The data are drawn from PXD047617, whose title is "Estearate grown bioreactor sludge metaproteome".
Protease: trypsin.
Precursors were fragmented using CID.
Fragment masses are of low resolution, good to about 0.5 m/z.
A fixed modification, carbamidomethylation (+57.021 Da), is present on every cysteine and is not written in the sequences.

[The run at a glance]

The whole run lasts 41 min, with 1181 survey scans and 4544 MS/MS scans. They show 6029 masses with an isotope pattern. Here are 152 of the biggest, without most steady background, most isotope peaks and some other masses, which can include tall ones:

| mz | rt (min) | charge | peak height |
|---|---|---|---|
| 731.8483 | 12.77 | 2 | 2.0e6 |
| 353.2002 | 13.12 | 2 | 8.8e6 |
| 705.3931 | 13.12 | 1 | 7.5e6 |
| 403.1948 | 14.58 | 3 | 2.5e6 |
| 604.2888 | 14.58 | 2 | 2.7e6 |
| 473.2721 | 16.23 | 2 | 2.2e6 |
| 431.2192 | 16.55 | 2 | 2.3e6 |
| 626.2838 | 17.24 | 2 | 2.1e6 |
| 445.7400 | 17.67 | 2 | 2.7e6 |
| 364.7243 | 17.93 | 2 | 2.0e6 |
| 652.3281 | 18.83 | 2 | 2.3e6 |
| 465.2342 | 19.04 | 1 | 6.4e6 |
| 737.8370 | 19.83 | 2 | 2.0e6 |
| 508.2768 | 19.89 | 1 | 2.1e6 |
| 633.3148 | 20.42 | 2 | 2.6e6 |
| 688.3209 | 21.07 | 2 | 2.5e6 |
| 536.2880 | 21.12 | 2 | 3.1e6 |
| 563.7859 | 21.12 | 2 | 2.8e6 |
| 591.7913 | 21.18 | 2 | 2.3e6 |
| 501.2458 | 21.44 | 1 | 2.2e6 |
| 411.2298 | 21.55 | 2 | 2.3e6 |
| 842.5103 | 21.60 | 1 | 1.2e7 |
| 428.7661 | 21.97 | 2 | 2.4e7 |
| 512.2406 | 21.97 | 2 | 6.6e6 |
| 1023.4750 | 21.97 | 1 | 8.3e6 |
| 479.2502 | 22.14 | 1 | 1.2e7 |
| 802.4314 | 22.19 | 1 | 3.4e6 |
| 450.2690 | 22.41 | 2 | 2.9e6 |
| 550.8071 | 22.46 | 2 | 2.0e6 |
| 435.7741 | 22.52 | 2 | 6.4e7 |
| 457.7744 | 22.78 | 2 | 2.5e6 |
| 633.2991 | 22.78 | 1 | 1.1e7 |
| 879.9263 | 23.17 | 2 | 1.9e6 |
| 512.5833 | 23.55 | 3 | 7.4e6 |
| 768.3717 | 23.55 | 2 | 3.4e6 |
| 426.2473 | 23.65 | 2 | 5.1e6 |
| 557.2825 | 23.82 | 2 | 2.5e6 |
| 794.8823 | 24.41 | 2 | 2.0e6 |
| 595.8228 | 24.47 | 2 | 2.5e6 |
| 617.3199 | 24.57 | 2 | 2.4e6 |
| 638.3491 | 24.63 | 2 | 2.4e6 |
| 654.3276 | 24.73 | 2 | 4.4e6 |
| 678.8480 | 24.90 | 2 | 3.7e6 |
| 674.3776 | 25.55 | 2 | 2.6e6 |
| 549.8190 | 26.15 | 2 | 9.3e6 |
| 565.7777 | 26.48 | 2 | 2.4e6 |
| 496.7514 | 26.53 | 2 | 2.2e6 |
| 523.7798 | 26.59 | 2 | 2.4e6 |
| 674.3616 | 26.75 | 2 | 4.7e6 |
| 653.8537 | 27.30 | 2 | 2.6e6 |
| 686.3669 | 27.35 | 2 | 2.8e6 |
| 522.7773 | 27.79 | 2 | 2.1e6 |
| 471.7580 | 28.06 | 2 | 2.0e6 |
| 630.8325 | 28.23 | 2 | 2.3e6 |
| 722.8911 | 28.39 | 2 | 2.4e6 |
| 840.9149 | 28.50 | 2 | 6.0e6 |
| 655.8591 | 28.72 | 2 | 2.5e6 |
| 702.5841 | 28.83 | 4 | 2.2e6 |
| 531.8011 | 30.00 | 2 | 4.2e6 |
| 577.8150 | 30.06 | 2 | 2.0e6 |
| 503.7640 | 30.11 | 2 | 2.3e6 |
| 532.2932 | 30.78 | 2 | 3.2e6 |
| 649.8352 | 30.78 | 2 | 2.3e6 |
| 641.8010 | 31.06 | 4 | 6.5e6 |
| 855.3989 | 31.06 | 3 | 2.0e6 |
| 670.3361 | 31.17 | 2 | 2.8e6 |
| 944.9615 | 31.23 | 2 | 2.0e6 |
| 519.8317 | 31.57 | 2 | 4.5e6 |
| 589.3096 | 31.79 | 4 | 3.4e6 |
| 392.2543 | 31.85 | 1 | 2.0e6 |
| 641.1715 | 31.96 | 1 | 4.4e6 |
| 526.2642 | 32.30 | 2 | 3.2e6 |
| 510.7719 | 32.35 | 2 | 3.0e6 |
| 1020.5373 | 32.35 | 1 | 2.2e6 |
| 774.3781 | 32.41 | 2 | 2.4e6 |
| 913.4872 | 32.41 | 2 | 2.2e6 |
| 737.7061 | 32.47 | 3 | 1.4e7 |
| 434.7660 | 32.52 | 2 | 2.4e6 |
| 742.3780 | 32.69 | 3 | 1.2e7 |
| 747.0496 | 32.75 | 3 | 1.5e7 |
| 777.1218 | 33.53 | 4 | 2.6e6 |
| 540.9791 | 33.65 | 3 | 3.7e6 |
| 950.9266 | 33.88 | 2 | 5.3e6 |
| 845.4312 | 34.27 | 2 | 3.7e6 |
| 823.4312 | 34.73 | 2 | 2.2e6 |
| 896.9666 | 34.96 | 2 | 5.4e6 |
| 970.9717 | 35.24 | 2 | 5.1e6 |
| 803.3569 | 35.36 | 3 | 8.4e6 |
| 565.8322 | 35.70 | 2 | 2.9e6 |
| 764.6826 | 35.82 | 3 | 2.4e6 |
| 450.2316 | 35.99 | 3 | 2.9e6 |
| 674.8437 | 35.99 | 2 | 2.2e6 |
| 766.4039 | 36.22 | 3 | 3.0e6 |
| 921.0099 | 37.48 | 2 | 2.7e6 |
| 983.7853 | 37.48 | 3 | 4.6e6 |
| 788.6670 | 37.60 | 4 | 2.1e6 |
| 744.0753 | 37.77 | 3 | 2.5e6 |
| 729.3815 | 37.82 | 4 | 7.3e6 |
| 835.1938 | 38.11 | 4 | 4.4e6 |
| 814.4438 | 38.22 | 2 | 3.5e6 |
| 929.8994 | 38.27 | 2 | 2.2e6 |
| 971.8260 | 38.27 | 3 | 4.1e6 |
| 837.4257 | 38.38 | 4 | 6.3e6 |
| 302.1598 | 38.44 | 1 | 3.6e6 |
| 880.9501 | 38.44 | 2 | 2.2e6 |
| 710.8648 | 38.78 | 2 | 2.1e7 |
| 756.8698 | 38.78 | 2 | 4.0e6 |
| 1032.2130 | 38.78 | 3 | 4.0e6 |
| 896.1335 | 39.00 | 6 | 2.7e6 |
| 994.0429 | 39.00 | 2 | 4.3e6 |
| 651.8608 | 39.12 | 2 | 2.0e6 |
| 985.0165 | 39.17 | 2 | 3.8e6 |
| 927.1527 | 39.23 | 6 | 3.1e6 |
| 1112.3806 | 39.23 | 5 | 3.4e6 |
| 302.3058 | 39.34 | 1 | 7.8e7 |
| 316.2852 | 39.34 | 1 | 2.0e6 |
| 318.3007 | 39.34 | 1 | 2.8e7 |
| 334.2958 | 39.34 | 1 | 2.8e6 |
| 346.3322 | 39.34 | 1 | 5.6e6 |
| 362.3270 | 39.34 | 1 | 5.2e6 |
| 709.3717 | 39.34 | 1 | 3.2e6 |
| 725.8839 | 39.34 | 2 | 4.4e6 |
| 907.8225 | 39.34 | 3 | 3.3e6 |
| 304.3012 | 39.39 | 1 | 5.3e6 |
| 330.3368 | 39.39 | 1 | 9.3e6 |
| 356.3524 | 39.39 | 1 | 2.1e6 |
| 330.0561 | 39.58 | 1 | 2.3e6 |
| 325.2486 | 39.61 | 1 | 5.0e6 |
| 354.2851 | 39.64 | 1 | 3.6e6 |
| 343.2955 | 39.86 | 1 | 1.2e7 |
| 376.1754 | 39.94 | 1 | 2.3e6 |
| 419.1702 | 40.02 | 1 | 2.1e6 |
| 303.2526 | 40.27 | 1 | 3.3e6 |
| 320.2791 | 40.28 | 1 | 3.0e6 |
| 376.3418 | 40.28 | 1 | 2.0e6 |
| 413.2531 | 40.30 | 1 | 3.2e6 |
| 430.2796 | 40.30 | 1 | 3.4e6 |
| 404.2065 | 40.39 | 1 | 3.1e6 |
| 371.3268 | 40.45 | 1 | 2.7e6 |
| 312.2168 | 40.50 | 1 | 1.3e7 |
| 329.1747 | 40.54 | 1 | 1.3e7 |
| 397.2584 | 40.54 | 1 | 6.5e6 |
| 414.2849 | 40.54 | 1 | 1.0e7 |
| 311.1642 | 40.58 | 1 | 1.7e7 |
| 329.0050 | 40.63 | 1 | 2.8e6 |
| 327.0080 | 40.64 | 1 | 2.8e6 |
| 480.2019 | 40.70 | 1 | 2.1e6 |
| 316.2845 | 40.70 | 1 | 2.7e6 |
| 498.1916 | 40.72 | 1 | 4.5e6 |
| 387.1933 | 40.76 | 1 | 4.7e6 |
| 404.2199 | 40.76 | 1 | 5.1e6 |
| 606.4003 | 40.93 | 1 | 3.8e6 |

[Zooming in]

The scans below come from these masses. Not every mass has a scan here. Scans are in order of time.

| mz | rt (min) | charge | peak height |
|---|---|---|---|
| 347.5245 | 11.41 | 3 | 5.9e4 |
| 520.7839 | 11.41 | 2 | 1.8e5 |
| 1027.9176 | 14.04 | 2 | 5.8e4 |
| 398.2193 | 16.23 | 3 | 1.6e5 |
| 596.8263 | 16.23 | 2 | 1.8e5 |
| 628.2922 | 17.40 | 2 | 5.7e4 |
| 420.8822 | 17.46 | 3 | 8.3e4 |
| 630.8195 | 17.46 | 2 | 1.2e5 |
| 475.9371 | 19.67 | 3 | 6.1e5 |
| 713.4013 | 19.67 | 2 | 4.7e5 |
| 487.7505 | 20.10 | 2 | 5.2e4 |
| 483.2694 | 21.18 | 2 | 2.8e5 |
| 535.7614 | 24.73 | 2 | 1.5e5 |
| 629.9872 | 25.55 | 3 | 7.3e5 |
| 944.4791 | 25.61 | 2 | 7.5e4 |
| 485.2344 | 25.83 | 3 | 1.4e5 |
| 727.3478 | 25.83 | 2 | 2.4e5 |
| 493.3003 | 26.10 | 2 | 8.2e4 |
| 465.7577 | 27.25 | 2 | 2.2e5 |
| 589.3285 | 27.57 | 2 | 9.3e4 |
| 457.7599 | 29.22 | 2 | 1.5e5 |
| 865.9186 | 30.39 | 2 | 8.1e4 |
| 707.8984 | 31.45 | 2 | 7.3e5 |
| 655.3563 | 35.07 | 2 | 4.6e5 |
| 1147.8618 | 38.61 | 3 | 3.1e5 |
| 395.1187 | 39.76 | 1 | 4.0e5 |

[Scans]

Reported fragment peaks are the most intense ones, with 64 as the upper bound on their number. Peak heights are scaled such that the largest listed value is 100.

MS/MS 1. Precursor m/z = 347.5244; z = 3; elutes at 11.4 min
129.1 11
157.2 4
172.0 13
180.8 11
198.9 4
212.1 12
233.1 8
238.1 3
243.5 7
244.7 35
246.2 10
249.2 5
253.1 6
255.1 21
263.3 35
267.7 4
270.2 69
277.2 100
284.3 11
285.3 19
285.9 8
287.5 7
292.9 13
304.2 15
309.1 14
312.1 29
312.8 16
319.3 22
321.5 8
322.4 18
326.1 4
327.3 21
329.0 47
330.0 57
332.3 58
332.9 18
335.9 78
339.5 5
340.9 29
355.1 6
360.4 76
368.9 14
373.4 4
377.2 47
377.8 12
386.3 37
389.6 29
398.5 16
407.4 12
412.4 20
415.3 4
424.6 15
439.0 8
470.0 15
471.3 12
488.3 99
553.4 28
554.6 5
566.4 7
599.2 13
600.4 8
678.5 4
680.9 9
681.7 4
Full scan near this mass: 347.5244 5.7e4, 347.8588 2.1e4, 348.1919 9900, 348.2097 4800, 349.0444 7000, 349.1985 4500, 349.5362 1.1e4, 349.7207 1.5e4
Matched peaks:
y2	246.2
y3	360.4
y3²⁺	180.8
y4	488.3
y4²⁺	244.7
y7²⁺	386.3
b2	270.2
b3	327.3
b5	553.4
b5²⁺	277.2
b7²⁺	398.5
y1-H2O	157.2
b6-H2O²⁺	332.3
a1	129.1
ID: RLGPEQNAR, near certain

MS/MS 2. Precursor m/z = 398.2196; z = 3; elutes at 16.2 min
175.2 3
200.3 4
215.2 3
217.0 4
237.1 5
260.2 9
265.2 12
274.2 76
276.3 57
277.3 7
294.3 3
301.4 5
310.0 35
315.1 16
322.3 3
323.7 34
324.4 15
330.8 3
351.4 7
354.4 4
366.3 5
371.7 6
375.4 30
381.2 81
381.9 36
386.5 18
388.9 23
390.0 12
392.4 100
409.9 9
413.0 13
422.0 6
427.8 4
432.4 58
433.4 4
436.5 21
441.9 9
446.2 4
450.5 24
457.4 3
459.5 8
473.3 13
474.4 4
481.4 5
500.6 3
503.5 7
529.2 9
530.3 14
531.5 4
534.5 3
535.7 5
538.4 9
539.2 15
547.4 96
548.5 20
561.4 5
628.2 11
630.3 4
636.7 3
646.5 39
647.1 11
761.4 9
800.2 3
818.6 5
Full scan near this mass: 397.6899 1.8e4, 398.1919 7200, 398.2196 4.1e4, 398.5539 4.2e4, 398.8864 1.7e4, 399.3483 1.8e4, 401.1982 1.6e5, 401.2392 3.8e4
Matched peaks:
y1	175.2
y2	276.3
y3	375.4
y4	432.4
y8²⁺	422.0
b7	761.4
b7²⁺	381.2
b8	818.6
b8²⁺	409.9
b9²⁺	459.5
y8-H2O²⁺	413.0
y10-H2O²⁺	538.4
b9-H2O²⁺	450.5
b5-H2O²⁺ or y5-H2O²⁺	265.2
y5²⁺ or b5²⁺	274.2
y6²⁺ or b6²⁺	323.7
y5-NH3 or b5-NH3	530.3
y6 or b6	646.5
p-H2O³⁺	392.4
y4 M+1	433.4
ID: VNHPVVDGVTR, near certain

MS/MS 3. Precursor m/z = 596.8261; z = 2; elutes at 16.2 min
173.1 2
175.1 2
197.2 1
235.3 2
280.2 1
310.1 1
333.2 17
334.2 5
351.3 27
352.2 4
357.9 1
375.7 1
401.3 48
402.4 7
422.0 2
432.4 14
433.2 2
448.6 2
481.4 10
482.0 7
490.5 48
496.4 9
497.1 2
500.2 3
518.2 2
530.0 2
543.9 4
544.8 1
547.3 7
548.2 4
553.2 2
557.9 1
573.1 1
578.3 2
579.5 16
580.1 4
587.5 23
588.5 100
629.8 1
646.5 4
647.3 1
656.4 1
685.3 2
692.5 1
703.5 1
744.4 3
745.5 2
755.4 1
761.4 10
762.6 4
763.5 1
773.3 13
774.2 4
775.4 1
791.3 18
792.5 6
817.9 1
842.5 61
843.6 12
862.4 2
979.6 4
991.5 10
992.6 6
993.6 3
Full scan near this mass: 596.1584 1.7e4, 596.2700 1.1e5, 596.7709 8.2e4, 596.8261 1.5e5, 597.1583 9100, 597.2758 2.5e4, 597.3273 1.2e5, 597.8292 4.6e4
Same neutral mass as scan 2, at another charge and at about the same time. The peaks in common include that scan's b7, y4 and y8²⁺.
Matched peaks:
y4	432.4
y8	842.5
y8²⁺	422.0
y9	979.6
y9²⁺	490.5
b3	351.3
b7	761.4
y9-H2O²⁺	481.4
b3-H2O	333.2
b7-NH3	744.4
p-H2O²⁺	587.5
b3 M+1	352.2
b7 M+1	762.6
y8 M+1	843.6
ID: VNHPVVDGVTR, near certain

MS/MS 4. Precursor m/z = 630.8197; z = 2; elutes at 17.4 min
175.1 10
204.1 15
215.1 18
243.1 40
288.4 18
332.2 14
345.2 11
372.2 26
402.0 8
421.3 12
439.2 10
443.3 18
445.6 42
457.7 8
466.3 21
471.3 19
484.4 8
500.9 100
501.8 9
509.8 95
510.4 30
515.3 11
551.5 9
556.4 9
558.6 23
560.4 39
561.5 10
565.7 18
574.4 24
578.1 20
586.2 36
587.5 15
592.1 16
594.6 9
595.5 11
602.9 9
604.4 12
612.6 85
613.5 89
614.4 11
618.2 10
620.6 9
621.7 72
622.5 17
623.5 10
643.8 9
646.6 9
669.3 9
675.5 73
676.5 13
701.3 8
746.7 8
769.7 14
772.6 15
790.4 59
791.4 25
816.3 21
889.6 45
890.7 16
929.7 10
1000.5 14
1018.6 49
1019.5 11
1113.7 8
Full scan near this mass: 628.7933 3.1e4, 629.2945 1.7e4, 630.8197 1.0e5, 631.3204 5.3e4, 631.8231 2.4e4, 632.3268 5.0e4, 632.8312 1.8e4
Matched peaks:
y2	204.1
y3	332.2
y5	560.4
y6	675.5
y7	790.4
y8	889.6
y9	1018.6
y9²⁺	509.8
y10²⁺	574.4
b2	243.1
b3	372.2
b4	471.3
b5	586.2
b6	701.3
b7	816.3
a2	215.1
a4	443.3
y8²⁺ or y4	445.6
p-H2O²⁺	621.7
y5 M+1	561.5
y6 M+1	676.5
y7 M+1	791.4
y8 M+1	890.7
y9 M+1	1019.5
ID: LEEVDDDIKGK, near certain

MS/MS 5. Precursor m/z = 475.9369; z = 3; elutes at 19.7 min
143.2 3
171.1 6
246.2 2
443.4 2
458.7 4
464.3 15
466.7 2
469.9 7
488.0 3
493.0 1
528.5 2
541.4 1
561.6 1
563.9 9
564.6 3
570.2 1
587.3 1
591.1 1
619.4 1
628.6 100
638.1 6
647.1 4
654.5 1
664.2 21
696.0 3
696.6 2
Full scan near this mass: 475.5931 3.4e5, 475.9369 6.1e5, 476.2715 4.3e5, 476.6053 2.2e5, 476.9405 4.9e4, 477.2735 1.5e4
Matched peaks:
y10²⁺	528.5
y11²⁺	563.9
y12²⁺	628.6
y13²⁺	664.2
b2	171.1
a2	143.2
ID: VAEAAVIGKPDEVK, near certain

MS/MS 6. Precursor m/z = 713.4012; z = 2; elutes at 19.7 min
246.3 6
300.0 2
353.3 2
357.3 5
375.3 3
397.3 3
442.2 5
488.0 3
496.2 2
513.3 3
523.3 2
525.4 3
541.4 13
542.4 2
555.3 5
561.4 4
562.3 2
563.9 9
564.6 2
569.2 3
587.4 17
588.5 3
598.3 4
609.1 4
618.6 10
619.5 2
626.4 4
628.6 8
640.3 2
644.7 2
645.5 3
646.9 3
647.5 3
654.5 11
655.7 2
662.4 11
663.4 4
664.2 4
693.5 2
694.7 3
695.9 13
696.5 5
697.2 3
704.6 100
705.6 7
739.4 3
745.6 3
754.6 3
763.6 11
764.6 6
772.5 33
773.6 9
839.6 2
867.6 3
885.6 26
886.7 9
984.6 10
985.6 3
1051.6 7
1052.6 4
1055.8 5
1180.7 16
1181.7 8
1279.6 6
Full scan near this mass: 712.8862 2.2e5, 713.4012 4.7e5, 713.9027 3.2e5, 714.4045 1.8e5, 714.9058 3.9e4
Matched peaks:
y2	246.3
y3	375.3
y5	587.4
y7	772.5
y8	885.6
y9	984.6
y11²⁺	563.9
y12²⁺	628.6
b5	442.2
b6	541.4
b7	654.5
b9	839.6
b11	1051.6
b12	1180.7
b13	1279.6
y3-H2O	357.3
y8-H2O	867.6
b4-H2O	353.3
b6-H2O	523.3
b8-H2O	693.5
a6	513.3
p-H2O²⁺	704.6
b6 M+1	542.4
y5 M+1	588.5
b7 M+1	655.7
y7 M+1	773.6
y8 M+1	886.7
y9 M+1	985.6
b11 M+1	1052.6
b12 M+1	1181.7
ID: VAEAAVIGKPDEVK, near certain

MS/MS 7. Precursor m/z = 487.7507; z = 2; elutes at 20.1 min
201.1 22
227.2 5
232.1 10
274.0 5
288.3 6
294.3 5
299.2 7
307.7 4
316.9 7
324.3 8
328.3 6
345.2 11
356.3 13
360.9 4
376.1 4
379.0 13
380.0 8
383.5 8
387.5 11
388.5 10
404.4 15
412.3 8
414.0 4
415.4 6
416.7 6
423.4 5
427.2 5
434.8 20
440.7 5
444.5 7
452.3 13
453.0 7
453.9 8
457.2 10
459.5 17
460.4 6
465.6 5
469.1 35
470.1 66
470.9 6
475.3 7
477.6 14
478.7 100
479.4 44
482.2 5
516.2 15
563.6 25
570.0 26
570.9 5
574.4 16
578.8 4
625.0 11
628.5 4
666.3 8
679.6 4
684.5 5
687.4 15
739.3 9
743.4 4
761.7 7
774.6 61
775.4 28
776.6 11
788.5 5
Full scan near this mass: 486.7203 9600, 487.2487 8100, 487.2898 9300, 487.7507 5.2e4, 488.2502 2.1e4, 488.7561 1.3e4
Matched peaks:
y2	232.1
y3	345.2
y4	459.5
y5	574.4
y6	687.4
y7	774.6
y8²⁺	452.3
b2	201.1
b3	288.3
b5	516.2
b7	743.4
y3-NH3	328.3
p-H2O²⁺	478.7
y4 M+1	460.4
y7 M+1	775.4
ID: AESLDNLGR, near certain

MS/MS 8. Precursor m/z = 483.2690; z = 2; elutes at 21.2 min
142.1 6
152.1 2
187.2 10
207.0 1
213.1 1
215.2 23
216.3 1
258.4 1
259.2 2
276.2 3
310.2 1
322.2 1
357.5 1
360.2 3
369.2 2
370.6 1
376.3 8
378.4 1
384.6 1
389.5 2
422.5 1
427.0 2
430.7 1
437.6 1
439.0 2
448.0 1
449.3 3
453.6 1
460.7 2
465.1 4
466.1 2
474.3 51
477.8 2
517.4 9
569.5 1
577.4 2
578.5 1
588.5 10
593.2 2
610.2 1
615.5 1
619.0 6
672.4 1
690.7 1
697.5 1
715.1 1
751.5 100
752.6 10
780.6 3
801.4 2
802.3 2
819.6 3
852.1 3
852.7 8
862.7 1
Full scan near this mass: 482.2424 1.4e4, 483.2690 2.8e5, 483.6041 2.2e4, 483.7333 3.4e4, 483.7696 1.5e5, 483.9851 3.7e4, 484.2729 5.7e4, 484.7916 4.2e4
Matched peaks:
y2	276.2
y4	517.4
y5	588.5
y6	751.5
y6²⁺	376.3
y7²⁺	427.0
b2	215.2
b4	449.3
b7	819.6
b3-H2O	360.2
b7-H2O	801.4
a2	187.2
p-H2O²⁺	474.3
y6 M+1	752.6
b7-H2O M+1	802.3
ID: ITYAQLEK, near certain

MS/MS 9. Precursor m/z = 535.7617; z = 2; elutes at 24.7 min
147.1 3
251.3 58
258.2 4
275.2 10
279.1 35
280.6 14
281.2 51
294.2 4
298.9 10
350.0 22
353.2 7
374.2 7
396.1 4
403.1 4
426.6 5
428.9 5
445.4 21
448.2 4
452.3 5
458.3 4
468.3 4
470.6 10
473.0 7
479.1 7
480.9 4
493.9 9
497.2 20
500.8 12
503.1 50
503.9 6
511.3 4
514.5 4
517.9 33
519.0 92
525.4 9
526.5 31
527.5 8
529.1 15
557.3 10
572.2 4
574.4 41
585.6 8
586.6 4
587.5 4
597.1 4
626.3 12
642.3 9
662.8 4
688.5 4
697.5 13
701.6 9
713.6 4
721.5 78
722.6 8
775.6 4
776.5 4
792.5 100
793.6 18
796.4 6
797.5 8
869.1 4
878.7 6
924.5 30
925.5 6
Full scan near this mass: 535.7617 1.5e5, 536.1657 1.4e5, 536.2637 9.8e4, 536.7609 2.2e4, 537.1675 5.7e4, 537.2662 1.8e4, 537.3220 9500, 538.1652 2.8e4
Matched peaks:
y1	147.1
y2	275.2
y3	374.2
y4	445.4
y5	574.4
y6	721.5
y7	792.5
b2	279.1
b3	350.0
b4	497.2
b5	626.3
b6	697.5
b7	796.4
b8	924.5
y2-NH3	258.2
y5-NH3	557.3
b4-H2O	479.1
a2	251.3
p-H2O²⁺	526.5
y6 M+1	722.6
y7 M+1	793.6
b8 M+1	925.5
ID: DYAFEAVQK, near certain

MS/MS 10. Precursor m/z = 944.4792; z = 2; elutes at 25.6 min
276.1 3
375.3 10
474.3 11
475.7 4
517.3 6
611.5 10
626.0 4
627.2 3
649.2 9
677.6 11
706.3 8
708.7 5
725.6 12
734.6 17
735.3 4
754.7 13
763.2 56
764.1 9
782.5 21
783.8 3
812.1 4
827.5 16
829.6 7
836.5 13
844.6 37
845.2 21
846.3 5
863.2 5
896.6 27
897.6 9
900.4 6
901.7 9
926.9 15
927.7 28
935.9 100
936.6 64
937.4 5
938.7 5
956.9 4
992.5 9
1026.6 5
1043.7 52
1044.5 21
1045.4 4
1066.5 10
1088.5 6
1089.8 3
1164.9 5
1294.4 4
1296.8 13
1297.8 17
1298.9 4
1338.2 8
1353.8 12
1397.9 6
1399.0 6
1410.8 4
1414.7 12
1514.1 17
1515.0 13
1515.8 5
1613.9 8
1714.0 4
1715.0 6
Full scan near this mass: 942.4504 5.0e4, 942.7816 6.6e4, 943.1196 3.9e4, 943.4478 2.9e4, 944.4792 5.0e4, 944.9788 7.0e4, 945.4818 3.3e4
Matched peaks:
y2	276.1
y3	375.3
y4	474.3
y5	611.5
y6	725.6
y7	782.5
y8	896.6
y9	1043.7
y12	1296.8
y12²⁺	649.2
y13	1353.8
y13²⁺	677.6
y14	1410.8
y15²⁺	734.6
y16²⁺	763.2
y17²⁺	844.6
b11	992.5
b15	1414.7
b18	1714.0
y9-NH3	1026.6
b6-H2O	517.3
b10-H2O	827.5
b12-H2O	1088.5
b15-NH3	1397.9
p-H2O²⁺	935.9
y8 M+1	897.6
y9 M+1	1044.5
b15-NH3 M+1	1399.0
ID: SIYGGGGPGVFNGNHVVTR, near certain

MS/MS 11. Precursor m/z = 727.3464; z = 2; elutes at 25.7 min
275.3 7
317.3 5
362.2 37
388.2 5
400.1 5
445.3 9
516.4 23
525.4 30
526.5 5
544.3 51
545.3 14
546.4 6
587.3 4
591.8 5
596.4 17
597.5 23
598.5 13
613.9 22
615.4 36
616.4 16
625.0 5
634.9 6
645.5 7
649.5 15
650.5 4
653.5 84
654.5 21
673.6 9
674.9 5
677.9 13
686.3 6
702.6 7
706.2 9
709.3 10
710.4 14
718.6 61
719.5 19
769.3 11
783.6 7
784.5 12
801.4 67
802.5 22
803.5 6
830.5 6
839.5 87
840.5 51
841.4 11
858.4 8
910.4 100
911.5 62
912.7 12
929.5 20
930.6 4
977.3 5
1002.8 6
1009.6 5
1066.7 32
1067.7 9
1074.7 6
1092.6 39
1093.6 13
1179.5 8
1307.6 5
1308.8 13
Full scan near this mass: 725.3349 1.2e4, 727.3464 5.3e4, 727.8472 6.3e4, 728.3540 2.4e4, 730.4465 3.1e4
Matched peaks:
y2	275.3
y3	362.2
y4	525.4
y5	596.4
y6	653.5
y7	839.5
y8	910.4
y9	1009.6
y10	1066.7
y11²⁺	613.9
y12²⁺	649.5
y13²⁺	677.9
b4	388.2
b5	445.3
b6	544.3
b7	615.4
b8	801.4
b9	858.4
b10	929.5
b11	1092.6
b12	1179.5
b13	1307.6
b8-H2O	783.6
b11-H2O	1074.7
a6	516.4
a7	587.3
a9	830.5
p-H2O²⁺	718.6
b6 M+1	545.3
b7 M+1	616.4
y6 M+1	654.5
b8 M+1	802.5
y7 M+1	840.5
y8 M+1	911.5
b10 M+1	930.6
y10 M+1	1067.7
b11 M+1	1093.6
ID: VGACGVAWGAYSQK, near certain

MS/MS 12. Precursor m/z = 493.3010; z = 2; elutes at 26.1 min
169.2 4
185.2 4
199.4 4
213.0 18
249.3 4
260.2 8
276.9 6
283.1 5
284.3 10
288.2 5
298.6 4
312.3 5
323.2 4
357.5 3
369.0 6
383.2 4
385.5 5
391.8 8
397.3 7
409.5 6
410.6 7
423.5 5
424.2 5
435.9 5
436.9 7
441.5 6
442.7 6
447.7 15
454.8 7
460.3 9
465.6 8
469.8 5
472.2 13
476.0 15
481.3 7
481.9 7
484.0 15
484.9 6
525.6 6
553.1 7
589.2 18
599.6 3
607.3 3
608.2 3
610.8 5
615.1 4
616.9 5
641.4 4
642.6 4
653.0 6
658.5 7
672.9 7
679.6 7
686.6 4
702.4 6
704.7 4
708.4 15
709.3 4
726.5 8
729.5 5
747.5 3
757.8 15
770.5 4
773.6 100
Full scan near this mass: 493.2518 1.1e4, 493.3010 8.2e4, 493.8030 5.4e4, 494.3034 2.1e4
Matched peaks:
y2	260.2
y4	460.3
y5	589.2
y6	702.4
y7	773.6
b2	213.0
b3	284.3
b4	397.3
b7	726.5
b7-H2O	708.4
a2	185.2
b7-H2O M+1	709.3
ID: IVAIEAEIK, near certain

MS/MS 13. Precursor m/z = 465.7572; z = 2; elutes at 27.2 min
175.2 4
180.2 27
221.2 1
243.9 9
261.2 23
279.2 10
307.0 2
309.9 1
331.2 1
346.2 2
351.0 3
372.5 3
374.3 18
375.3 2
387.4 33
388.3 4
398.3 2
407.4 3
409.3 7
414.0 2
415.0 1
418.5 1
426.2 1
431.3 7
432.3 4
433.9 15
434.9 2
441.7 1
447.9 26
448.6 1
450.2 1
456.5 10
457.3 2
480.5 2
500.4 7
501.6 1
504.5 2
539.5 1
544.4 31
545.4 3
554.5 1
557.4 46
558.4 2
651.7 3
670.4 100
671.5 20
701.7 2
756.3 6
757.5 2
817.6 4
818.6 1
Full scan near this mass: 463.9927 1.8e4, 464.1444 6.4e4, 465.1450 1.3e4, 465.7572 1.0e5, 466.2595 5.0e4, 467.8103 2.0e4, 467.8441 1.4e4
Matched peaks:
y1	175.2
y3	387.4
y4	500.4
y5	557.4
y5²⁺	279.2
y6	670.4
y7²⁺	409.3
b2	261.2
b3	374.3
b4	431.3
b5	544.4
b7	756.3
a3	346.2
b3 M+1	375.3
y3 M+1	388.3
y4 M+1	501.6
b5 M+1	545.4
y5 M+1	558.4
y6 M+1	671.5
b7 M+1	757.5
ID: IM(ox)LGLPDR, near certain

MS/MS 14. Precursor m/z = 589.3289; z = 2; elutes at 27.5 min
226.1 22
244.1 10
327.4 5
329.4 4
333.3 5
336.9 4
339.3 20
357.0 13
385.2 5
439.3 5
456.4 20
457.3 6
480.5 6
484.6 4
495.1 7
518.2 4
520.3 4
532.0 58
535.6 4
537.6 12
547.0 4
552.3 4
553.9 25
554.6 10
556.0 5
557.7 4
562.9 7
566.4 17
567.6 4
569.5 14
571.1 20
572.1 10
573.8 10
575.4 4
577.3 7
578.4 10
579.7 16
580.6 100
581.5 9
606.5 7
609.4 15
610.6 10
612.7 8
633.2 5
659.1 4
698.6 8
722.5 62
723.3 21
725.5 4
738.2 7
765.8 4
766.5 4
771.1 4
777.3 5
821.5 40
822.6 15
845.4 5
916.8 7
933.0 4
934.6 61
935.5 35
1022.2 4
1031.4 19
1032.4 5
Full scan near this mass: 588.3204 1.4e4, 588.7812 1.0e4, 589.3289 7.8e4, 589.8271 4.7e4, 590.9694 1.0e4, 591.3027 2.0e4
Matched peaks:
y3	333.3
y5	609.4
y6	722.5
y7	821.5
y8	934.6
y9²⁺	532.0
b2	244.1
b3	357.0
b4	456.4
b5	569.5
b6	698.6
b7	845.4
b9	1031.4
b2-H2O	226.1
b3-H2O	339.3
b4-NH3	439.3
b5-NH3	552.3
a3	329.4
p-H2O²⁺	580.6
b4 M+1	457.3
y6 M+1	723.3
y7 M+1	822.6
y8 M+1	935.5
b9 M+1	1032.4
ID: DKLVLEFADK, near certain

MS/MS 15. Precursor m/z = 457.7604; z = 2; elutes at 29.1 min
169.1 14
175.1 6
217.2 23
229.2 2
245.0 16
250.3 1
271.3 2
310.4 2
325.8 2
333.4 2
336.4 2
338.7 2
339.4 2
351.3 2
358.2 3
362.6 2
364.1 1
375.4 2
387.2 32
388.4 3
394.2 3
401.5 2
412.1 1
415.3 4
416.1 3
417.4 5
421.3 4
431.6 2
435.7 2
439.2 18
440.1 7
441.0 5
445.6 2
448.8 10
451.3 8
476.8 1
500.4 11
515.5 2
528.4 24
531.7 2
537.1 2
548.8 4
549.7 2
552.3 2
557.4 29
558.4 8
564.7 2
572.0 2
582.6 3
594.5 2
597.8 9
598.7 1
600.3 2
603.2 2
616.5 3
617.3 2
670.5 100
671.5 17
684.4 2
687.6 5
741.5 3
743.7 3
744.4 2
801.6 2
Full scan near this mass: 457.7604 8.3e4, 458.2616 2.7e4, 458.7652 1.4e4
Relative to scan 13, the neutral mass is about 15.99 Da lighter. The peaks in common include scan 13's y1, y3, y4, y5 and y6. Moved by the same mass, divided by the ion's charge: that scan's b2 to 245.0, b3 to 358.2, b4 to 415.3, b5 to 528.4, y7²⁺ to 401.5.
Matched peaks:
y1	175.1
y3	387.2
y4	500.4
y5	557.4
y6	670.5
y7²⁺	401.5
b2	245.0
b3	358.2
b4	415.3
b5	528.4
a2	217.2
p-H2O²⁺	448.8
y3 M+1	388.4
y5 M+1	558.4
y6 M+1	671.5
ID: IMLGLPDR, near certain

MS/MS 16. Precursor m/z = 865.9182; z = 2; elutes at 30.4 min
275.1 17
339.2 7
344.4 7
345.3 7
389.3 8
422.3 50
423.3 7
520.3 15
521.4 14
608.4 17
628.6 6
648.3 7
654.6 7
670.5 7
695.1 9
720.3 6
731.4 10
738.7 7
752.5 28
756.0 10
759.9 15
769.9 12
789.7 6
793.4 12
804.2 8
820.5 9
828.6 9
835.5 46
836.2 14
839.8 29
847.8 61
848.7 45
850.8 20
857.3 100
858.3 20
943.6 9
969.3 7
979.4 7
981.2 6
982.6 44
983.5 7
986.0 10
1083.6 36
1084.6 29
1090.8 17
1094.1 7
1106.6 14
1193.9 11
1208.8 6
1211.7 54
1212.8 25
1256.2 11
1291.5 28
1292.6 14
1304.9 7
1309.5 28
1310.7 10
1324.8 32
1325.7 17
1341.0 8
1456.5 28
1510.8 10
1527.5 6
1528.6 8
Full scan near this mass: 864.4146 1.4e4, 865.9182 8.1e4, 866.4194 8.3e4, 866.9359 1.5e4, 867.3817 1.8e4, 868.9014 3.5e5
Matched peaks:
y3	275.1
y4	422.3
y6	608.4
y8	752.5
y10	982.6
y11	1083.6
y12	1211.7
y13	1324.8
y15	1510.8
y15²⁺	756.0
b5	520.3
b6	648.3
b9	979.4
b13	1309.5
b14	1456.5
y16-H2O²⁺	828.6
b4-H2O	389.3
b7-H2O	731.4
b11-NH3	1106.6
b13-H2O	1291.5
p-H2O²⁺	857.3
y4 M+1	423.3
y10 M+1	983.5
y11 M+1	1084.6
y12 M+1	1212.8
y13 M+1	1325.7
ID: GYSVIQTDDGSSVFAGK, near certain

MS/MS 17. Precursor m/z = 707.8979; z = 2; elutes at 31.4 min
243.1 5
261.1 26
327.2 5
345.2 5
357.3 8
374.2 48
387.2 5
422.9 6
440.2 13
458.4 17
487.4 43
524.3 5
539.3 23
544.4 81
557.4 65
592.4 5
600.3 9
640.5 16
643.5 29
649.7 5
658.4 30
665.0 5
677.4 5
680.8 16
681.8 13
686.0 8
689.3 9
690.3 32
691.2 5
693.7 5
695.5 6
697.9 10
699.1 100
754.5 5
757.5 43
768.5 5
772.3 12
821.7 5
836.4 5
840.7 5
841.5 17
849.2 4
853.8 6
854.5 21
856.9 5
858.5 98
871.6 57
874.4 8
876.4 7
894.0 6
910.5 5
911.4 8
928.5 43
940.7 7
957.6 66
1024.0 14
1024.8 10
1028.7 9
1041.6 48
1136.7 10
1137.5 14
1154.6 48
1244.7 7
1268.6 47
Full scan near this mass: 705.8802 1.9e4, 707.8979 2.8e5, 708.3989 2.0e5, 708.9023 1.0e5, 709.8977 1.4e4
Matched peaks:
y2	261.1
y3	374.2
y4	487.4
y5	544.4
y6	643.5
y7	757.5
y8	858.5
y9	957.6
y10	1028.7
y12	1244.7
b4	387.2
b5	458.4
b6	557.4
b7	658.4
b8	772.3
b9	871.6
b10	928.5
b11	1041.6
b12	1154.6
b13	1268.6
y3-NH3	357.3
y8-NH3	841.5
y9-NH3	940.7
b5-H2O	440.2
b6-H2O	539.3
b7-H2O	640.5
b8-H2O	754.5
b9-NH3	854.5
b10-H2O	910.5
b10-NH3	911.4
b12-H2O	1136.7
p-H2O²⁺	699.1
ID: GIDTAVTNVGLLNK, near certain

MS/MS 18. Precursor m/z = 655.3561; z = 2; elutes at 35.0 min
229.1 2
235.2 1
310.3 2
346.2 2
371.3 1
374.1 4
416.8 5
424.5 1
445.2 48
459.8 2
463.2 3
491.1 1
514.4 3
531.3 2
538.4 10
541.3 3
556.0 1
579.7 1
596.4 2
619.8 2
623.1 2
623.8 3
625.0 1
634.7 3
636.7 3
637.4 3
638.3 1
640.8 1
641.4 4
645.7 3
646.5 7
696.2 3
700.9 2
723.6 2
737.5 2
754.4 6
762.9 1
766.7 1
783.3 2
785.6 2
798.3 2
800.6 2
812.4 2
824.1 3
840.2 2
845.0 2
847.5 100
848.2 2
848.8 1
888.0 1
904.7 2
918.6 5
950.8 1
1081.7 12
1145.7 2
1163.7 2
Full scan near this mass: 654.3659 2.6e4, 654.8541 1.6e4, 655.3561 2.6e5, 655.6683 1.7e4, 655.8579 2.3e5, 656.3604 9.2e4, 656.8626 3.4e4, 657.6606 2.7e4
Matched peaks:
y2	310.3
y4	538.4
y7	847.5
y8	918.6
y9	1081.7
y9²⁺	541.3
b4	463.2
b3-H2O	374.1
b4-H2O	445.2
b6-H2O	641.4
b7-H2O	754.4
p-H2O²⁺	646.5
ID: EVYAPVIDLYK, near certain

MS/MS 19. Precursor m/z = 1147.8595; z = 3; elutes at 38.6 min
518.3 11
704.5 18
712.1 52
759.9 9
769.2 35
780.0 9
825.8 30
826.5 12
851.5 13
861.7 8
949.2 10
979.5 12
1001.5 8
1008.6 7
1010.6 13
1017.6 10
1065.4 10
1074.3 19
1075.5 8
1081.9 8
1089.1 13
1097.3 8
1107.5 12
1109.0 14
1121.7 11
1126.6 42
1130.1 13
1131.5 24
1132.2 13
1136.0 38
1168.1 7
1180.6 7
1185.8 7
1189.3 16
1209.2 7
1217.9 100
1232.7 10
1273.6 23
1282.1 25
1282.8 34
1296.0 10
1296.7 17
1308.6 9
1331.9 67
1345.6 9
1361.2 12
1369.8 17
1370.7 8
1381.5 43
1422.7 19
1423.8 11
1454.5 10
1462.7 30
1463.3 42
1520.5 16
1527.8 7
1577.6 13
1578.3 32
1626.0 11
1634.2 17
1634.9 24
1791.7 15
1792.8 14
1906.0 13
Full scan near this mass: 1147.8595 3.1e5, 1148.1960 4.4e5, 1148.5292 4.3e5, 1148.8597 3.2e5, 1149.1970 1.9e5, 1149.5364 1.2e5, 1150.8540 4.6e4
Matched peaks:
y5	704.5
y6	851.5
y7	979.5
y8	1107.5
y11	1422.7
y11²⁺	712.1
y12²⁺	769.2
y13²⁺	825.8
y15²⁺	949.2
y16²⁺	1017.6
y17²⁺	1074.3
y18²⁺	1131.5
y19²⁺	1189.3
y20²⁺	1217.9
y21²⁺	1282.1
y22²⁺	1331.9
y23²⁺	1381.5
b9	1008.6
b10	1065.4
b11	1180.6
b16	1791.7
b17	1906.0
b18²⁺	1010.6
b21²⁺	1168.1
b23²⁺	1296.0
b24²⁺	1369.8
b26²⁺	1520.5
b28²⁺	1634.2
y10-NH3	1308.6
b8-H2O	861.7
b18-H2O²⁺	1001.5
y4 or b5	518.3
y24²⁺ or b25²⁺	1462.7
b27²⁺ or y26²⁺	1577.6
y11 M+1	1423.8
b16 M+1	1792.8
ID: LSSTEYVVEGDDLHFVNNPAM(ox)QQFWDDIR, near certain

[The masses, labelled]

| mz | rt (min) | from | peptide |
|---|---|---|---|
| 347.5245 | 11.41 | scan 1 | RLGPEQNAR |
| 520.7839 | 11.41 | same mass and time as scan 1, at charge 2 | RLGPEQNAR |
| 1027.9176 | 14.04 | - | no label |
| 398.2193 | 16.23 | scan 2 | VNHPVVDGVTR |
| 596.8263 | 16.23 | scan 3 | VNHPVVDGVTR |
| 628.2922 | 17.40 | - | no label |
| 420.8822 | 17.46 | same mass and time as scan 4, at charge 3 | LEEVDDDIKGK |
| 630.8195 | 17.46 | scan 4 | LEEVDDDIKGK |
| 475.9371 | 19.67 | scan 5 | VAEAAVIGKPDEVK |
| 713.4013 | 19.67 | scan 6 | VAEAAVIGKPDEVK |
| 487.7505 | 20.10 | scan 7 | AESLDNLGR |
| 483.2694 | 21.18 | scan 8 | ITYAQLEK |
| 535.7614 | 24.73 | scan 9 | DYAFEAVQK |
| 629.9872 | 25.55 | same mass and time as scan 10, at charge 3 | SIYGGGGPGVFNGNHVVTR |
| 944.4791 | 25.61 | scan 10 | SIYGGGGPGVFNGNHVVTR |
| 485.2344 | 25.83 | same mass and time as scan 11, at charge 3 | VGACGVAWGAYSQK |
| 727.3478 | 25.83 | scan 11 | VGACGVAWGAYSQK |
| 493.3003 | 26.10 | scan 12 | IVAIEAEIK |
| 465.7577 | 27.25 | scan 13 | IM(ox)LGLPDR |
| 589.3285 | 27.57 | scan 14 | DKLVLEFADK |
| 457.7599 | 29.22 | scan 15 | IMLGLPDR |
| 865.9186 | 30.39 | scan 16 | GYSVIQTDDGSSVFAGK |
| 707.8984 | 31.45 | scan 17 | GIDTAVTNVGLLNK |
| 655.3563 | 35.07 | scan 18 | EVYAPVIDLYK |
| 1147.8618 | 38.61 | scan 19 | LSSTEYVVEGDDLHFVNNPAM(ox)QQFWDDIR |
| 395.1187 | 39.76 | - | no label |